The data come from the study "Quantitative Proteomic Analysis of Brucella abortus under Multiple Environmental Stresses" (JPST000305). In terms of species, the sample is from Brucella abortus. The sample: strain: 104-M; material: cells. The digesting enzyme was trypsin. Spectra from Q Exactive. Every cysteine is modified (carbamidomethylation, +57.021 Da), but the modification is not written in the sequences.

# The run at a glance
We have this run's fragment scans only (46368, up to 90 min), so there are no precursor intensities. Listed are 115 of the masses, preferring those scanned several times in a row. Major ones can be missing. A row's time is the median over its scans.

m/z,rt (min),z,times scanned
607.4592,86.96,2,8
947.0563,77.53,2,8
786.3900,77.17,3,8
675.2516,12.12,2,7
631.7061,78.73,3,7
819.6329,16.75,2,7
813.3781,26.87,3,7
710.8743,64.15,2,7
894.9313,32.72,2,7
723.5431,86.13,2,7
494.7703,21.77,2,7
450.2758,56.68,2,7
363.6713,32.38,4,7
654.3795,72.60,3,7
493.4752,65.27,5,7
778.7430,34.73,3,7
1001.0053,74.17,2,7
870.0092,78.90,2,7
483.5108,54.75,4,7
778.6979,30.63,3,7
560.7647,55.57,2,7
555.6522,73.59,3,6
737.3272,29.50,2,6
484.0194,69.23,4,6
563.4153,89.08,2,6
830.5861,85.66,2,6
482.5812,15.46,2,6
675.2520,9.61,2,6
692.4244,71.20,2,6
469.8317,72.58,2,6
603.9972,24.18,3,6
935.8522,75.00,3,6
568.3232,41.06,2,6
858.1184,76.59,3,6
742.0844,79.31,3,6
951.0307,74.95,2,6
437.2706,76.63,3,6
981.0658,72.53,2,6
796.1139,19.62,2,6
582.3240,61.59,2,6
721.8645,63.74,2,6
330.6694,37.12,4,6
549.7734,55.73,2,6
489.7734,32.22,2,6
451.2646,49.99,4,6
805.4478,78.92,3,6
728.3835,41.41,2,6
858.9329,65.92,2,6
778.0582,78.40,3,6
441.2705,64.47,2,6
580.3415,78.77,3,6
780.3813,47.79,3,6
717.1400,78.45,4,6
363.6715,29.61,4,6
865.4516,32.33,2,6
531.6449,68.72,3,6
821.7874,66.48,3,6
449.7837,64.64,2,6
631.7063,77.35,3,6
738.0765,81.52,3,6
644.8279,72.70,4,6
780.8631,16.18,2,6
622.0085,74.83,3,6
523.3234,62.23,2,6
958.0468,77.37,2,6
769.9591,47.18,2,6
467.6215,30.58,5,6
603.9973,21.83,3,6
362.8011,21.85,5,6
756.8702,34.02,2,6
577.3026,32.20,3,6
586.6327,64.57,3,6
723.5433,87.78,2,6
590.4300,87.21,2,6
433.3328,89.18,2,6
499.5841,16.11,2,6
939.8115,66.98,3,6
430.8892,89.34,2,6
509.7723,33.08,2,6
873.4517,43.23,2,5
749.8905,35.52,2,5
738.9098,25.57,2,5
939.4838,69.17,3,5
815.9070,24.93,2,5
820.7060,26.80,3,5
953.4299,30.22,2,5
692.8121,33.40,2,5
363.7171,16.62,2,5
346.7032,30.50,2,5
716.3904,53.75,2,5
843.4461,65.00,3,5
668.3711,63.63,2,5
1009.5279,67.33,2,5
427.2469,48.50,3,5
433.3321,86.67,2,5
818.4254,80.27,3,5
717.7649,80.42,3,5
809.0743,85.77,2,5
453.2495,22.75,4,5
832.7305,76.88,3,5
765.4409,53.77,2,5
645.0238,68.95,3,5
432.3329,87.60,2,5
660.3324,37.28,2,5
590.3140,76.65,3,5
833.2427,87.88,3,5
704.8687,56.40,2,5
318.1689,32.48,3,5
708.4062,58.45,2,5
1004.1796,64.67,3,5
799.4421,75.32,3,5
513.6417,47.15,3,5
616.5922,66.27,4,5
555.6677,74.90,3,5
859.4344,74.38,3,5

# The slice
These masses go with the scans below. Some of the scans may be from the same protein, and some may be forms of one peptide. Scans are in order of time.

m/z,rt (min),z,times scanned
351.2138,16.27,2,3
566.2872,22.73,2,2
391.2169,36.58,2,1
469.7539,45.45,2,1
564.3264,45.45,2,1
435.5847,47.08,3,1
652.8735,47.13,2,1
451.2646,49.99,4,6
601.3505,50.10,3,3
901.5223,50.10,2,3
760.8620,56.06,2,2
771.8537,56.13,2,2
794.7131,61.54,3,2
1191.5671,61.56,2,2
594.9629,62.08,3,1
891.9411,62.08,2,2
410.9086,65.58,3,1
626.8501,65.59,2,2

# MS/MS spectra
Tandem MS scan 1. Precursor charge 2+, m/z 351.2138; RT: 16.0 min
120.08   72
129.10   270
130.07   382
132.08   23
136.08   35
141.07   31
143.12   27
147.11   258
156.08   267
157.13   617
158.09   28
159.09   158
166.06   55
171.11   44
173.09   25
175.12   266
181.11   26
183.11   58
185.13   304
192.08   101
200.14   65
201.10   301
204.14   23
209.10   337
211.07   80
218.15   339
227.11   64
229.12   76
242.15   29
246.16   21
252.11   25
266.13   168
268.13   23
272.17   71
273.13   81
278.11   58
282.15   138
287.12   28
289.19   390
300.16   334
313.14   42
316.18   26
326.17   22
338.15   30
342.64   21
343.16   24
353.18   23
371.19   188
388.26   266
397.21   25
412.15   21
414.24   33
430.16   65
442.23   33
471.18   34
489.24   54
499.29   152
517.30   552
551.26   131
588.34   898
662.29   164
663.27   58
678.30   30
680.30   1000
Possible peptides: {"LAEVAAK": "near certain"}
Marked peaks: 129.10 y1-H2O, 147.11 y1, 157.13 a2, 185.13 b2, 200.14 y2-H2O, 218.15 y2, 242.15 int(VAA), 282.15 int(AEV-H2O), 289.19 y3, 300.16 int(AEV), 371.19 int(AEVA), 388.26 y4, 499.29 y5-H2O, 517.30 y5, 588.34 y6

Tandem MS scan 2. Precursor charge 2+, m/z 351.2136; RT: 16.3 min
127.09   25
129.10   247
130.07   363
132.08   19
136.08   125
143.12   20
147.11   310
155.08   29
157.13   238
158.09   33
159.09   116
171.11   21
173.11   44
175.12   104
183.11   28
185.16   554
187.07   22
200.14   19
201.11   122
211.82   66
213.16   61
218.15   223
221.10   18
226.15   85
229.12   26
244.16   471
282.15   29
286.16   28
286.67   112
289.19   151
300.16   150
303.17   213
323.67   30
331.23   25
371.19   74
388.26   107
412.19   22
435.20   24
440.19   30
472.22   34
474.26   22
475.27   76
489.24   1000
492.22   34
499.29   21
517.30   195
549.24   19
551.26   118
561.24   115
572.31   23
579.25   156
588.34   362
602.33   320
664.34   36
Same precursor as scan 1 and at about the same time. The peaks in common include scan 1's y1, y2, y3, y4, y5 and y6.
Possible peptides: {"LAEVAAK": "near certain"}
Marked peaks: 129.10 y1-H2O, 147.11 y1, 157.13 a2, 200.14 y2-H2O, 218.15 y2, 282.15 int(AEV-H2O), 286.16 y6-NH3++, 289.19 y3, 300.16 int(AEV), 371.19 int(AEVA), 388.26 y4, 499.29 y5-H2O, 517.30 y5, 588.34 y6

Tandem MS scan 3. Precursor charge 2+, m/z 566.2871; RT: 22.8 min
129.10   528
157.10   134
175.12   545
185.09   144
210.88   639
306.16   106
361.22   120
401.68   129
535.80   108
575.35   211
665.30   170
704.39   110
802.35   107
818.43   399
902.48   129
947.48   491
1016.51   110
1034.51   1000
Possible peptides: {"PSENETLVSR": "near certain"}
Marked peaks: 157.10 a2, 175.12 y1, 185.09 b2, 361.22 y3, 575.35 y5, 704.39 y6, 818.43 y7, 947.48 y8, 1016.51 y9-H2O, 1034.51 y9

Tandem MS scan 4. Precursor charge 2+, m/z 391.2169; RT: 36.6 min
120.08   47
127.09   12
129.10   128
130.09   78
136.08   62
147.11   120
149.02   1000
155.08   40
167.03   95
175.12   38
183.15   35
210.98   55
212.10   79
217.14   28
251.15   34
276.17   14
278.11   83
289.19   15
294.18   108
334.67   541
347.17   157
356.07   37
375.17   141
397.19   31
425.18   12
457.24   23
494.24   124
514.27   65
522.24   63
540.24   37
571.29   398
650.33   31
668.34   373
Possible peptides: {"IPGGYFK": "near certain"}
Marked peaks: 120.08 imm(F), 127.09 int(PG-CO), 129.10 y1-H2O, 130.09 y1-NH3, 136.08 imm(Y), 147.11 y1, 155.08 int(PG), 183.15 a2, 212.10 int(PGG), 276.17 y2-H2O, 278.11 int(GGY), 294.18 y2, 334.67 y6++, 375.17 int(PGGY), 425.18 int(GGYF), 457.24 y3, 514.27 y4, 522.24 int(PGGYF), 571.29 y5, 668.34 y6

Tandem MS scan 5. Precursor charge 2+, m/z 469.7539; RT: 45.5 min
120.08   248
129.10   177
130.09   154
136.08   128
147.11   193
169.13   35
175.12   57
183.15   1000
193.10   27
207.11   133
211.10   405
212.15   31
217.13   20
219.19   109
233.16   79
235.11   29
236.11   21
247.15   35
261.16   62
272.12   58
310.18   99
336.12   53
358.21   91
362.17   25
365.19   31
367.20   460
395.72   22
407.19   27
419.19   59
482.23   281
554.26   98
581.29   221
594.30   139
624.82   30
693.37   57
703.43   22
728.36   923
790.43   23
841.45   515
Possible peptides: {"PLFVDGYK": "near certain"}
Marked peaks: 120.08 imm(F), 129.10 y1-H2O, 130.09 y1-NH3, 136.08 imm(Y), 147.11 y1, 183.15 a2, 233.16 int(LF-CO), 247.15 int(FV), 261.16 int(LF), 272.12 int(VDG), 310.18 y2, 336.12 int(DGY), 358.21 b3, 362.17 int(FVD), 367.20 y3, 419.19 int(FVDG), 482.23 y4, 581.29 y5, 728.36 y6, 841.45 y7

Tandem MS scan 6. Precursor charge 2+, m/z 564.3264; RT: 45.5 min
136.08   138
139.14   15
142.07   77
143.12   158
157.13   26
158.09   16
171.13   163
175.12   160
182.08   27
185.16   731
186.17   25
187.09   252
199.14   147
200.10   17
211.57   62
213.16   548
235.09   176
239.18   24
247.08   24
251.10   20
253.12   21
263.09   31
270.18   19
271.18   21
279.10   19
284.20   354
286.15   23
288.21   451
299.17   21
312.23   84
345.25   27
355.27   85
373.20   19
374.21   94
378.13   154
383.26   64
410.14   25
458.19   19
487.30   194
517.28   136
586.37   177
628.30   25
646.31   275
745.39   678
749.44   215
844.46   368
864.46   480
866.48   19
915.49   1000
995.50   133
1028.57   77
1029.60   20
Possible peptides: {"VLAVVENDLR": "near certain"}
Marked peaks: 158.09 y1-NH3, 175.12 y1, 199.14 int(VV), 213.16 b2, 270.18 int(AVV), 271.18 y2-NH3, 284.20 b3, 288.21 y2, 355.27 a4, 373.20 y6++, 383.26 b4, 458.19 int(VEND), 517.28 y4, 628.30 y5-H2O, 646.31 y5, 745.39 y6, 844.46 y7, 915.49 y8, 1028.57 y9
Probable second peptide in the scan: MMDYVLAQR, charge 2, m/z 563.77; its peaks: 263.09 b2, 374.21 y3, 487.30 y4, 586.37 y5, 749.44 y6, 864.46 y7, 995.50 y8

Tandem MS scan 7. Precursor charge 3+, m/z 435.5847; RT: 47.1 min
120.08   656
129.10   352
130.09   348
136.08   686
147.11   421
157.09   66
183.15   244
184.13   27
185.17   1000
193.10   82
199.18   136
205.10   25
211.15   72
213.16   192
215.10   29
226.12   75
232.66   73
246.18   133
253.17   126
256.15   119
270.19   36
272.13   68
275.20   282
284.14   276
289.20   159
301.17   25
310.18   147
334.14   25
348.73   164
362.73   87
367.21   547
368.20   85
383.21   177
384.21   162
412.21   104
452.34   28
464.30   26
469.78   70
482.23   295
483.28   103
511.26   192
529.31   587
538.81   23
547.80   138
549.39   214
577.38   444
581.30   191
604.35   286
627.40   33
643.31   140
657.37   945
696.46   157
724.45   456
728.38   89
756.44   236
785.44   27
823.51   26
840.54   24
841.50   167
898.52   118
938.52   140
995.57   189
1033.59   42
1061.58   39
Compared with scan 5, this peptide measures about 366.24 Da heavier. Shared peaks include that scan's y1, y2, y4 and y5. Moved by the same mass: that scan's b3 to 724.45 (b6 here).
Possible peptides: {"PIRPLFVDGYK": "near certain"}
Marked peaks: 120.08 imm(F), 129.10 y1-H2O, 130.09 y1-NH3, 136.08 imm(Y), 147.11 y1, 183.15 a2, 184.13 b3++, 211.15 b2, 215.10 int(VD), 232.66 b4++, 272.13 int(VDG), 289.20 b5++, 310.18 y2, 362.73 b6++, 464.30 b4, 469.78 b8++, 482.23 y4, 538.81 y9-H2O++, 547.80 y9++, 549.39 a5, 577.38 b5, 581.30 y5, 604.35 y10++, 724.45 b6, 823.51 b7, 995.57 b9

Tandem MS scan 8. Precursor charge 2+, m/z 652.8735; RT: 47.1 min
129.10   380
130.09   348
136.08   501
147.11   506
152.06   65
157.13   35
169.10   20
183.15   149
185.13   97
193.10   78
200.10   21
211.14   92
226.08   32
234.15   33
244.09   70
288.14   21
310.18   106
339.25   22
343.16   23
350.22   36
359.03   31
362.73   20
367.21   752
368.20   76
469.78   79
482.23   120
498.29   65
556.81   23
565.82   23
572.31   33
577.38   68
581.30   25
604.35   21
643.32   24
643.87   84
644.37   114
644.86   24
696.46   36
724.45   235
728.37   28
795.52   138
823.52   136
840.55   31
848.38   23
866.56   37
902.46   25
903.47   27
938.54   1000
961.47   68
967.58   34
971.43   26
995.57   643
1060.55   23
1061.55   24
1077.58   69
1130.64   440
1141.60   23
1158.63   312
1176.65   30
The same neutral mass as scan 7, in a different charge state and at about the same time. The peaks in common include scan 7's b7, b8++, b9, y1, y2, y4, y5 and y10++.
Possible peptides: {"PIRPLFVDGYK": "near certain"}
Marked peaks: 129.10 y1-H2O, 130.09 y1-NH3, 136.08 imm(Y), 147.11 y1, 183.15 a2, 211.14 b2, 310.18 y2, 339.25 a3, 350.22 b3-NH3, 362.73 b6++, 469.78 b8++, 482.23 y4, 498.29 b9++, 572.31 int(PLFVD), 577.38 b5, 581.30 y5, 604.35 y10++, 643.87 precursor-H2O++, 644.37 precursor-H2O++ iso1, 696.46 a6, 724.45 b6, 795.52 a7, 823.52 b7, 938.54 b8, 967.58 a9, 995.57 b9, 1077.58 y9-NH3, 1130.64 a10, 1141.60 b10-NH3, 1158.63 b10

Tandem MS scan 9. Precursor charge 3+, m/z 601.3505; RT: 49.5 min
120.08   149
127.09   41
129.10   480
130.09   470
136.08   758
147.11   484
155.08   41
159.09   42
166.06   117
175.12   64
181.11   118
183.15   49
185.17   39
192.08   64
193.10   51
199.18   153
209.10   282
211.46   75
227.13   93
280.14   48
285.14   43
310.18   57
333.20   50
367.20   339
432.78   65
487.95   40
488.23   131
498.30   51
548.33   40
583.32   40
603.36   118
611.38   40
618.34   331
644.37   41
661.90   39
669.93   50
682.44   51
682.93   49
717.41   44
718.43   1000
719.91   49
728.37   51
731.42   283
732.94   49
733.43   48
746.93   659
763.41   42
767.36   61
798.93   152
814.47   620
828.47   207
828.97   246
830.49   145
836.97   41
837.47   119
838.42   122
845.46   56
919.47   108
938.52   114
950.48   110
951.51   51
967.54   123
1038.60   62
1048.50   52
Against scan 8, the neutral mass is about 497.30 Da heavier. Recurring here: that scan's y1 and y2. Moved by the same mass, divided by the ion's charge: that scan's b6++ to 611.38 (b10++ here), b8++ to 718.43 (b12++ here), b9++ to 746.93 (b13++ here).
Possible peptides: {"LIDRPIRPLFVDGYK": "near certain"}
Marked peaks: 120.08 imm(F), 129.10 y1-H2O, 130.09 y1-NH3, 136.08 imm(Y), 147.11 y1, 199.18 a2, 310.18 y2, 367.20 y3, 432.78 b7++, 498.30 b4, 611.38 b10++, 718.43 b12++, 728.37 y6, 746.93 b13++, 828.47 b14++, 828.97 b14++ iso1
Probable second peptide in the scan: AHASTEGLAHVLPAFAGR, charge 3, m/z 602.32; its peaks: 175.12 y1, 209.10 b2, 280.14 b3, 618.34 y6, 731.42 y7, 830.49 y8, 1038.60 y10

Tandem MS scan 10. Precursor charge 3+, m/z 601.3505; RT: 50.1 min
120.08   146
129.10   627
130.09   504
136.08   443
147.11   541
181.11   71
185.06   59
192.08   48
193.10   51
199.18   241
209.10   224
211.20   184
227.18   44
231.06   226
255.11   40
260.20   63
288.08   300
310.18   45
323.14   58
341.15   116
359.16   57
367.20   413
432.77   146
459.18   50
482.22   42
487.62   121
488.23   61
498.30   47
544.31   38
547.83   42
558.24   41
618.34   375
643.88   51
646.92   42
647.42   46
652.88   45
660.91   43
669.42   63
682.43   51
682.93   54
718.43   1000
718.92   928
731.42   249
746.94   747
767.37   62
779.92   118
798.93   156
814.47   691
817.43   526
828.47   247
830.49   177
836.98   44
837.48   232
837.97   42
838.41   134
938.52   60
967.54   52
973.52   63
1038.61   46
The same precursor as scan 9. Shared peaks include that scan's b4, b7++, b12++, b13++, b14++, y1, y2 and y3.
Possible peptides: {"LIDRPIRPLFVDGYK": "near certain"}
Marked peaks: 120.08 imm(F), 129.10 y1-H2O, 130.09 y1-NH3, 136.08 imm(Y), 147.11 y1, 199.18 a2, 227.18 b2, 310.18 y2, 367.20 y3, 432.77 b7++, 482.22 y4, 487.62 y12+++, 498.30 b4, 643.88 y11-H2O++, 652.88 y11++, 660.91 b11++, 718.43 b12++, 746.94 b13++, 779.92 y13-NH3++, 828.47 b14++, 938.52 y8
Probable second peptide in the scan: AHASTEGLAHVLPAFAGR, charge 3, m/z 602.32; its peaks: 209.10 b2, 618.34 y6, 731.42 y7, 830.49 y8, 838.41 b9

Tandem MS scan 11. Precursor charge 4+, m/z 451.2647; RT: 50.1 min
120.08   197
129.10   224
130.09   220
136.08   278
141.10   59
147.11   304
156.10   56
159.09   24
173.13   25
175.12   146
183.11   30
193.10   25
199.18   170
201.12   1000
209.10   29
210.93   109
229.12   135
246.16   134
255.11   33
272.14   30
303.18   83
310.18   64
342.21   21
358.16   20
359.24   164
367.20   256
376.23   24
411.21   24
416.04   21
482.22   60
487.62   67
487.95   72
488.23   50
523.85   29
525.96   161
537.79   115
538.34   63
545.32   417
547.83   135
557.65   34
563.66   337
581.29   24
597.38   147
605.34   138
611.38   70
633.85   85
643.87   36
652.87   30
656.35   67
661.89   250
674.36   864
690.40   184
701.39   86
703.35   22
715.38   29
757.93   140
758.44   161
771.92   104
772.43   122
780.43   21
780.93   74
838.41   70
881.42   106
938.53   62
Same neutral mass as scan 9, in a different charge state. The peaks in common include scan 9's b10++, y1, y2 and y3.
Possible peptides: {"LIDRPIRPLFVDGYK": "near certain"}
Marked peaks: 120.08 imm(F), 129.10 y1-H2O, 130.09 y1-NH3, 136.08 imm(Y), 147.11 y1, 199.18 a2, 310.18 y2, 367.20 y3, 482.22 y4, 487.62 y12+++, 487.95 y12+++ iso1, 525.96 y13+++, 563.66 y14+++, 581.29 y5, 611.38 b10++, 643.87 y11-H2O++, 652.87 y11++

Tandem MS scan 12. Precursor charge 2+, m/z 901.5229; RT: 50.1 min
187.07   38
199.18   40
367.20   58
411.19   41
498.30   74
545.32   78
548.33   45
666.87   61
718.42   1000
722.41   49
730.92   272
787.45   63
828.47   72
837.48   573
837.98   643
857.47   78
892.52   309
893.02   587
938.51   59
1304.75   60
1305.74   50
The same neutral mass as scan 9, at another charge. Recurring here: that scan's b4, b12++, b14++ and y3.
Possible peptides: {"LIDRPIRPLFVDGYK": "very likely"}
Marked peaks: 199.18 a2, 367.20 y3, 498.30 b4, 718.42 b12++, 722.41 y12-NH3++, 730.92 y12++, 828.47 b14++, 892.52 precursor-H2O++, 893.02 precursor-NH3++, 938.51 y8, 1304.75 y11

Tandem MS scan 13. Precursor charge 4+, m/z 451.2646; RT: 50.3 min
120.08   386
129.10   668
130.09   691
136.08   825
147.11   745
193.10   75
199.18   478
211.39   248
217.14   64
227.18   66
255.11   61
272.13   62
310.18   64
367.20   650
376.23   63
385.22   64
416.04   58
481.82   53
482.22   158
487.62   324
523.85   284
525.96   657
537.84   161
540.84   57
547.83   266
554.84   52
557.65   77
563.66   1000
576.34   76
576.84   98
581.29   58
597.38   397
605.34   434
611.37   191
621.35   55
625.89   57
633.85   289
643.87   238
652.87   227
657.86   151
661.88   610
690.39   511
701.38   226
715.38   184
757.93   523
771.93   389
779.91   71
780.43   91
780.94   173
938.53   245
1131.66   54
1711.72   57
Same neutral mass as scan 9, in a different charge state. Recurring here: scan 9's b10++, y1, y2 and y3.
Possible peptides: {"LIDRPIRPLFVDGYK": "near certain"}
Marked peaks: 120.08 imm(F), 129.10 y1-H2O, 130.09 y1-NH3, 136.08 imm(Y), 147.11 y1, 199.18 a2, 227.18 b2, 272.13 int(DR), 310.18 y2, 367.20 y3, 385.22 int(IDR), 482.22 y4, 487.62 y12+++, 525.96 y13+++, 537.84 b9++, 563.66 y14+++, 581.29 y5, 611.37 b10++, 643.87 y11-H2O++, 652.87 y11++, 779.91 y13-NH3++

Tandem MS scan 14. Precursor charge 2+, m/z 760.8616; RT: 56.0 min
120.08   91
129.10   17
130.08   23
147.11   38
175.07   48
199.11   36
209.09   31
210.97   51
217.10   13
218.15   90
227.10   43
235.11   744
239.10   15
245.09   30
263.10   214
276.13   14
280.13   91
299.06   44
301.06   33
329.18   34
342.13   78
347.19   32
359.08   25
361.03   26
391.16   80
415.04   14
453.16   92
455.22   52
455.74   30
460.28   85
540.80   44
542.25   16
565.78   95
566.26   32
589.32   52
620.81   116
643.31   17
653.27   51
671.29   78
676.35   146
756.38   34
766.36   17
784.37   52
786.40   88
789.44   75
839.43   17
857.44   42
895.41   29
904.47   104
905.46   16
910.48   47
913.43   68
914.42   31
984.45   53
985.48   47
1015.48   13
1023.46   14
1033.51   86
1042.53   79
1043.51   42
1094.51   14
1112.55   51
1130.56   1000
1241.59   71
Possible peptides: {"DFQPEDLSELEAK": "near certain"}
Marked peaks: 120.08 imm(F), 129.10 y1-H2O, 147.11 y1, 199.11 int(PE-CO), 209.09 int(PE-H2O), 218.15 y2, 227.10 int(PE), 235.11 a2, 245.09 b2-H2O, 263.10 b2, 276.13 int(FQ), 329.18 y3-H2O, 342.13 int(PED), 347.19 y3, 391.16 b3, 455.22 int(PEDL), 460.28 y4, 542.25 int(PEDLS), 565.78 y10++, 589.32 y5, 620.81 y11-H2O++, 671.29 int(PEDLSE), 676.35 y6, 789.44 y7, 904.47 y8, 1033.51 y9, 1112.55 y10-H2O, 1130.56 y10, 1241.59 y11-NH3

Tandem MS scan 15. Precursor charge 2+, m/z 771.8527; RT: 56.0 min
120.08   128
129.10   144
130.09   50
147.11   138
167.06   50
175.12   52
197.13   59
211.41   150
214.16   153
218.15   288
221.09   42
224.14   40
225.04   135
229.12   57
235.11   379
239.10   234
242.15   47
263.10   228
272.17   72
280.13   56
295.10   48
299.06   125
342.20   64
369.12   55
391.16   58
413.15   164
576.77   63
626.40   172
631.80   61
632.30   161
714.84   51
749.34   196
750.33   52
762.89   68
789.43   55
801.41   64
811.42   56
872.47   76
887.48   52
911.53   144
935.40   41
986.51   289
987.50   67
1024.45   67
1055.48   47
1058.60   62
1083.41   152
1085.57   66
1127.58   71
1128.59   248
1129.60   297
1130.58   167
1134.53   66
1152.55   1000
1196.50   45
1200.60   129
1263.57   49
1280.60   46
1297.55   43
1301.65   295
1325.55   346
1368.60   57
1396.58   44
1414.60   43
Relative to scan 14, the neutral mass is about 21.98 Da heavier. The peaks in common include scan 14's b2, b3, y1 and y2. Moved by the same mass, divided by the ion's charge: that scan's y7 to 811.42, y9 to 1055.48, y10 to 1152.55, y10++ to 576.77.
Possible peptides: {"DFQPEDLSELEAK + a sodium ion in place of a proton (+21.982 Da) (site open)": "very likely"}
Marked peaks: 120.08 imm(F), 129.10 y1-H2O, 130.09 y1-NH3, 147.11 y1, 218.15 y2, 229.12 int(DL), 235.11 a2, 263.10 b2, 391.16 b3, 576.77 y10++, 631.80 y11-H2O++, 632.30 y11-NH3++, 811.42 y7, 1055.48 y9, 1083.41 b9, 1134.53 y10-H2O, 1152.55 y10, 1196.50 b10, 1263.57 y11-NH3, 1280.60 y11, 1325.55 b11, 1368.60 a12, 1396.58 b12

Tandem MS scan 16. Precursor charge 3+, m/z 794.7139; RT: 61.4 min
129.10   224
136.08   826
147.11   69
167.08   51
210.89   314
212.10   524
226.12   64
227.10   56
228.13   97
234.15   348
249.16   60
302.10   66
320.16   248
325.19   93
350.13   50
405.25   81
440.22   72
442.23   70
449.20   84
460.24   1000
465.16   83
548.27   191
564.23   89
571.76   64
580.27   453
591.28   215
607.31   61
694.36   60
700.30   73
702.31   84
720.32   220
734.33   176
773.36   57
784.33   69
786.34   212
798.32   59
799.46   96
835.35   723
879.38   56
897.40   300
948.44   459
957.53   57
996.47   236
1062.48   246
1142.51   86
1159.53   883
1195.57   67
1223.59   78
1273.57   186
Possible peptides: {"VGYIDGEYVLNPNIDEMPESK": "near certain"}
Marked peaks: 129.10 a2, 136.08 imm(Y), 147.11 y1, 212.10 int(NP), 227.10 int(PE), 228.13 int(LN), 234.15 y2, 302.10 int(DGE), 320.16 b3, 325.19 int(LNP), 350.13 int(GEY), 442.23 y4-H2O, 449.20 int(GYID), 460.24 y4, 465.16 int(DGEY), 548.27 b5, 571.76 y10-NH3++, 580.27 y10++, 591.28 y5, 700.30 int(PNIDEM), 702.31 y6-H2O, 720.32 y6, 734.33 b7, 835.35 y7, 879.38 b8-H2O, 897.40 b8, 948.44 y8, 996.47 b9, 1062.48 y9, 1142.51 y10-NH3, 1159.53 y10, 1223.59 b11, 1273.57 y11

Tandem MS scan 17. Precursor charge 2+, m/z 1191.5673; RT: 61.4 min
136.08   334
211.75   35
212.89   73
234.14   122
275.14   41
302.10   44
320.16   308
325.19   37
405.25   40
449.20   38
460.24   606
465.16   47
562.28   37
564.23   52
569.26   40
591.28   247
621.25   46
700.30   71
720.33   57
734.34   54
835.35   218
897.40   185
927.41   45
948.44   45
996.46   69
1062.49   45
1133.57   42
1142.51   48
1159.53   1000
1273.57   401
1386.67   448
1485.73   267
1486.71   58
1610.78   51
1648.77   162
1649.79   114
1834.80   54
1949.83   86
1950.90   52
Same neutral mass as scan 16, at another charge and at about the same time. Recurring here: scan 16's y4, y5, y6, y7, y8, y9, y10 and y11.
Possible peptides: {"VGYIDGEYVLNPNIDEMPESK": "near certain"}
Marked peaks: 136.08 imm(Y), 234.14 y2, 302.10 int(DGE), 320.16 b3, 325.19 int(LNP), 449.20 int(GYID), 460.24 y4, 465.16 int(DGEY), 569.26 int(PNIDE), 591.28 y5, 700.30 int(PNIDEM), 720.33 y6, 734.34 b7, 835.35 y7, 897.40 b8, 948.44 y8, 996.46 b9, 1062.49 y9, 1142.51 y10-NH3, 1159.53 y10, 1273.57 y11, 1386.67 y12, 1485.73 y13, 1648.77 y14

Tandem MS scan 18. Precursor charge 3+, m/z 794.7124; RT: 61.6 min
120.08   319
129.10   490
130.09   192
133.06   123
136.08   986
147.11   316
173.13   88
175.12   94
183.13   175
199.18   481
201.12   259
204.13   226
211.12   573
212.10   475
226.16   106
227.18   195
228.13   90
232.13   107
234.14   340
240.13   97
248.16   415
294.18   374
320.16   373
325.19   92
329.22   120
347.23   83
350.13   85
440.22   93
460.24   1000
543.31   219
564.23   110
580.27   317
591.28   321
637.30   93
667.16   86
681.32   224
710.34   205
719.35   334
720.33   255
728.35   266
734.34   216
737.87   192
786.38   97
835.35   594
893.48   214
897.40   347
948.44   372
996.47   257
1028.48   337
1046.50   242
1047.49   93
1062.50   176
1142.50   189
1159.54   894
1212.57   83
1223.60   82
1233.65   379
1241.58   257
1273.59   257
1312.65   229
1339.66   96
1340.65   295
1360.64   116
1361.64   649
Same precursor as scan 16 and at about the same time. Recurring here: scan 16's y5, y6, y7, y8, y9, y10, y10++ and y11.
Possible peptides: {"VGYIDGEYVLNPNIDEMPESK": "near certain"}
Marked peaks: 129.10 a2, 130.09 y1-NH3, 136.08 imm(Y), 147.11 y1, 212.10 int(NP), 228.13 int(LN), 234.14 y2, 320.16 b3, 325.19 int(LNP), 350.13 int(GEY), 440.22 int(PNID), 460.24 y4, 580.27 y10++, 591.28 y5, 637.30 y11++, 720.33 y6, 734.34 b7, 835.35 y7, 897.40 b8, 948.44 y8, 996.47 b9, 1062.50 y9, 1142.50 y10-NH3, 1159.54 y10, 1223.60 b11, 1273.59 y11

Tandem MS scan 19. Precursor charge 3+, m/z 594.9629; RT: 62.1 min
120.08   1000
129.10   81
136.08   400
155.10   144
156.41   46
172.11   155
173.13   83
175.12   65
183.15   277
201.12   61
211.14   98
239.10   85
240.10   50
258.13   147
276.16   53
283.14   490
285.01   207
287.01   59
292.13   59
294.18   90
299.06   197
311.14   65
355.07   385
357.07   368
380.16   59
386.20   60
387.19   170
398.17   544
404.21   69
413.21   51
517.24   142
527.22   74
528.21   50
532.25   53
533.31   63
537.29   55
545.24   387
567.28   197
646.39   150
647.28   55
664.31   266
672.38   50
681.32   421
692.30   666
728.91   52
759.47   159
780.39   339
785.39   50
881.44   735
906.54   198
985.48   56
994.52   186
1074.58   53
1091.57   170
Possible peptides: {"PGQDFFPLTVNYQEK": "near certain"}
Marked peaks: 120.08 imm(F), 129.10 y1-H2O, 136.08 imm(Y), 173.13 int(TV-CO), 183.15 int(PL-CO), 201.12 int(TV), 211.14 int(PL), 276.16 y2, 283.14 b3, 292.13 int(YQ), 380.16 b4-H2O, 386.20 y3-H2O, 387.19 y3-NH3, 398.17 b4, 404.21 y3, 517.24 a5, 527.22 b5-H2O, 528.21 b5-NH3, 545.24 b5, 567.28 y4, 664.31 a6, 681.32 y5, 692.30 b6, 780.39 y6, 881.44 y7, 985.48 b9-H2O, 994.52 y8, 1091.57 y9

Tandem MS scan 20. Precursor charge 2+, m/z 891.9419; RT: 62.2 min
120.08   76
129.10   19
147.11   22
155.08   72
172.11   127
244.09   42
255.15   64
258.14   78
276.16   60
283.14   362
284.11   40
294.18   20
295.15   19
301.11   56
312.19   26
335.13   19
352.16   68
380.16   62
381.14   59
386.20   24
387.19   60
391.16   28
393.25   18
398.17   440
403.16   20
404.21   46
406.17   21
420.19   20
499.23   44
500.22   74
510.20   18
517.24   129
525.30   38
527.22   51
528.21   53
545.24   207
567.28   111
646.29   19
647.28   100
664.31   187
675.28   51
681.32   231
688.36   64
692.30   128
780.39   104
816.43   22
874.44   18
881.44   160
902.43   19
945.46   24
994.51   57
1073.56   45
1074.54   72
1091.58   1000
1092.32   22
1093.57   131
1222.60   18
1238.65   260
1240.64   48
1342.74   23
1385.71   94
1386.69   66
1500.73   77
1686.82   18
Same neutral mass as scan 19, in a different charge state and at about the same time. The peaks in common include that scan's y2, y3, y4, y5, y6, y7, y8 and y9.
Possible peptides: {"PGQDFFPLTVNYQEK": "near certain"}
Marked peaks: 120.08 imm(F), 129.10 y1-H2O, 147.11 y1, 155.08 b2, 244.09 int(QD), 255.15 a3, 276.16 y2, 283.14 b3, 294.18 int(PLT-H2O), 295.15 int(FF), 301.11 int(GQD), 312.19 int(PLT), 380.16 b4-H2O, 381.14 b4-NH3, 386.20 y3-H2O, 387.19 y3-NH3, 391.16 int(QDF), 398.17 b4, 404.21 y3, 406.17 int(NYQ), 517.24 a5, 527.22 b5-H2O, 528.21 b5-NH3, 545.24 b5, 567.28 y4, 664.31 a6, 675.28 b6-NH3, 681.32 y5, 688.36 int(PLTVNY), 692.30 b6, 780.39 y6, 874.44 a8, 881.44 y7, 902.43 b8, 994.51 y8, 1073.56 y9-H2O, 1074.54 y9-NH3, 1091.58 y9, 1238.65 y10, 1385.71 y11, 1500.73 y12

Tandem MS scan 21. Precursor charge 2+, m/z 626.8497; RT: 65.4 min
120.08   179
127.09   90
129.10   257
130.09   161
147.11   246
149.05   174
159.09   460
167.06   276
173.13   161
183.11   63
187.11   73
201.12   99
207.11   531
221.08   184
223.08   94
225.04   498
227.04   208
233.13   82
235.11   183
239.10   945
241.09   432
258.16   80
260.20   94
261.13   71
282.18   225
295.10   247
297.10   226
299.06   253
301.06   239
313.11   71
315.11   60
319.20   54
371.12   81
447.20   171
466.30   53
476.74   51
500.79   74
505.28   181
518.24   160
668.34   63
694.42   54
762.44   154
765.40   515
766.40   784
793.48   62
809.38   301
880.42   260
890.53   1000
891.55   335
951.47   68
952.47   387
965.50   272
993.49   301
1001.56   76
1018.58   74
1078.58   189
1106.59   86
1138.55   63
Possible peptides: {"SFQPVIDAIIK + a sodium ion in place of a proton (+21.982 Da) (site open)": "very likely"}
Marked peaks: 120.08 imm(F), 129.10 y1-H2O, 130.09 y1-NH3, 147.11 y1, 207.11 a2, 235.11 b2, 260.20 y2, 500.79 y9-H2O++, 694.42 y6, 793.48 y7, 809.38 b7, 880.42 b8, 890.53 y8, 993.49 b9, 1001.56 y9-NH3, 1078.58 a10, 1106.59 b10

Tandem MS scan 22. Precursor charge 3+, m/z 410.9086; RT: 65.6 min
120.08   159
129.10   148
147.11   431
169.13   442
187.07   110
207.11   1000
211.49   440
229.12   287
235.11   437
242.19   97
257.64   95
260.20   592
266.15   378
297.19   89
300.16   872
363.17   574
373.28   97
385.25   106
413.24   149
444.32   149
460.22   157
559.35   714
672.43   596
Compared with scan 21, this peptide measures about 21.98 Da lighter. The peaks in common include scan 21's b2, y1 and y2. Moved by the same mass: scan 21's y6 to 672.43.
Possible peptides: {"SFQPVIDAIIK": "near certain"}
Marked peaks: 120.08 imm(F), 129.10 y1-H2O, 147.11 y1, 187.07 int(DA), 207.11 a2, 229.12 int(ID), 235.11 b2, 242.19 y2-H2O, 260.20 y2, 300.16 int(IDA), 363.17 b3, 373.28 y3, 444.32 y4, 460.22 b4, 559.35 y5, 672.43 y6

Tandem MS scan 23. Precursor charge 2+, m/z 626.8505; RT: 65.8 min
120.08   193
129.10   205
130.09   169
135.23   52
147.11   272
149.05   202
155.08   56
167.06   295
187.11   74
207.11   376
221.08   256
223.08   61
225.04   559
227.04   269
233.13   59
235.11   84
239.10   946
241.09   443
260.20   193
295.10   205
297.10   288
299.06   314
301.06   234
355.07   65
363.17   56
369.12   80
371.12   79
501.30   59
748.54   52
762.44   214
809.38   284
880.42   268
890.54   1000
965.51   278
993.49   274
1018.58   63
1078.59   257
Same precursor as scan 21 and at about the same time. Recurring here: that scan's b2, b7, b8, b9, y1, y2 and y8.
Possible peptides: {"SFQPVIDAIIK and a sodium ion in place of a proton (+21.982 Da), position not fixed by the fragments": "very likely"}
Marked peaks: 120.08 imm(F), 129.10 y1-H2O, 130.09 y1-NH3, 147.11 y1, 207.11 a2, 235.11 b2, 260.20 y2, 363.17 b3, 809.38 b7, 880.42 b8, 890.54 y8, 965.51 a9, 993.49 b9, 1018.58 y9

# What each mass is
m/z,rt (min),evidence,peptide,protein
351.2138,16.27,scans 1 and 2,LAEVAAK,pnp
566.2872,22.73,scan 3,PSENETLVSR,pnp
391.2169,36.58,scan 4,IPGGYFK,pnp
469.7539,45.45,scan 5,PLFVDGYK,pnp
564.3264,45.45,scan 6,VLAVVENDLR,pnp
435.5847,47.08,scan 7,PIRPLFVDGYK,pnp
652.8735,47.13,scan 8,PIRPLFVDGYK,pnp
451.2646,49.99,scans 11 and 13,LIDRPIRPLFVDGYK,pnp
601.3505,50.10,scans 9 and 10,LIDRPIRPLFVDGYK,pnp
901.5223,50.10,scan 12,LIDRPIRPLFVDGYK,pnp
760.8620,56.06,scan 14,DFQPEDLSELEAK,pnp
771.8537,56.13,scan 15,DFQPEDLSELEAK with a sodium ion in place of a proton (+21.982 Da); the site is not settled,pnp
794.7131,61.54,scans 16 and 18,VGYIDGEYVLNPNIDEMPESK,pnp
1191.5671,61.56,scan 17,VGYIDGEYVLNPNIDEMPESK,pnp
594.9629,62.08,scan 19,PGQDFFPLTVNYQEK,pnp
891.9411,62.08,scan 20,PGQDFFPLTVNYQEK,pnp
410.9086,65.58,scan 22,SFQPVIDAIIK,pnp
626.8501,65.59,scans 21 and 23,"SFQPVIDAIIK plus a sodium ion in place of a proton (+21.982 Da), site not determined",pnp

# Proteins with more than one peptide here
- Scans 1, 2, 3, 4, 5, 6, 7, 8, 9, 10, 11, 12, 13, 14, 15, 16, 17, 18, 19, 20, 21, 22 and 23: 11 peptides of Polyribonucleotide nucleotidyltransferase (pnp, Q57A96). These scans cover residues 52-66, 73-79, 84-108, 154-174, 211-228 and 232-254 of its 714 residues.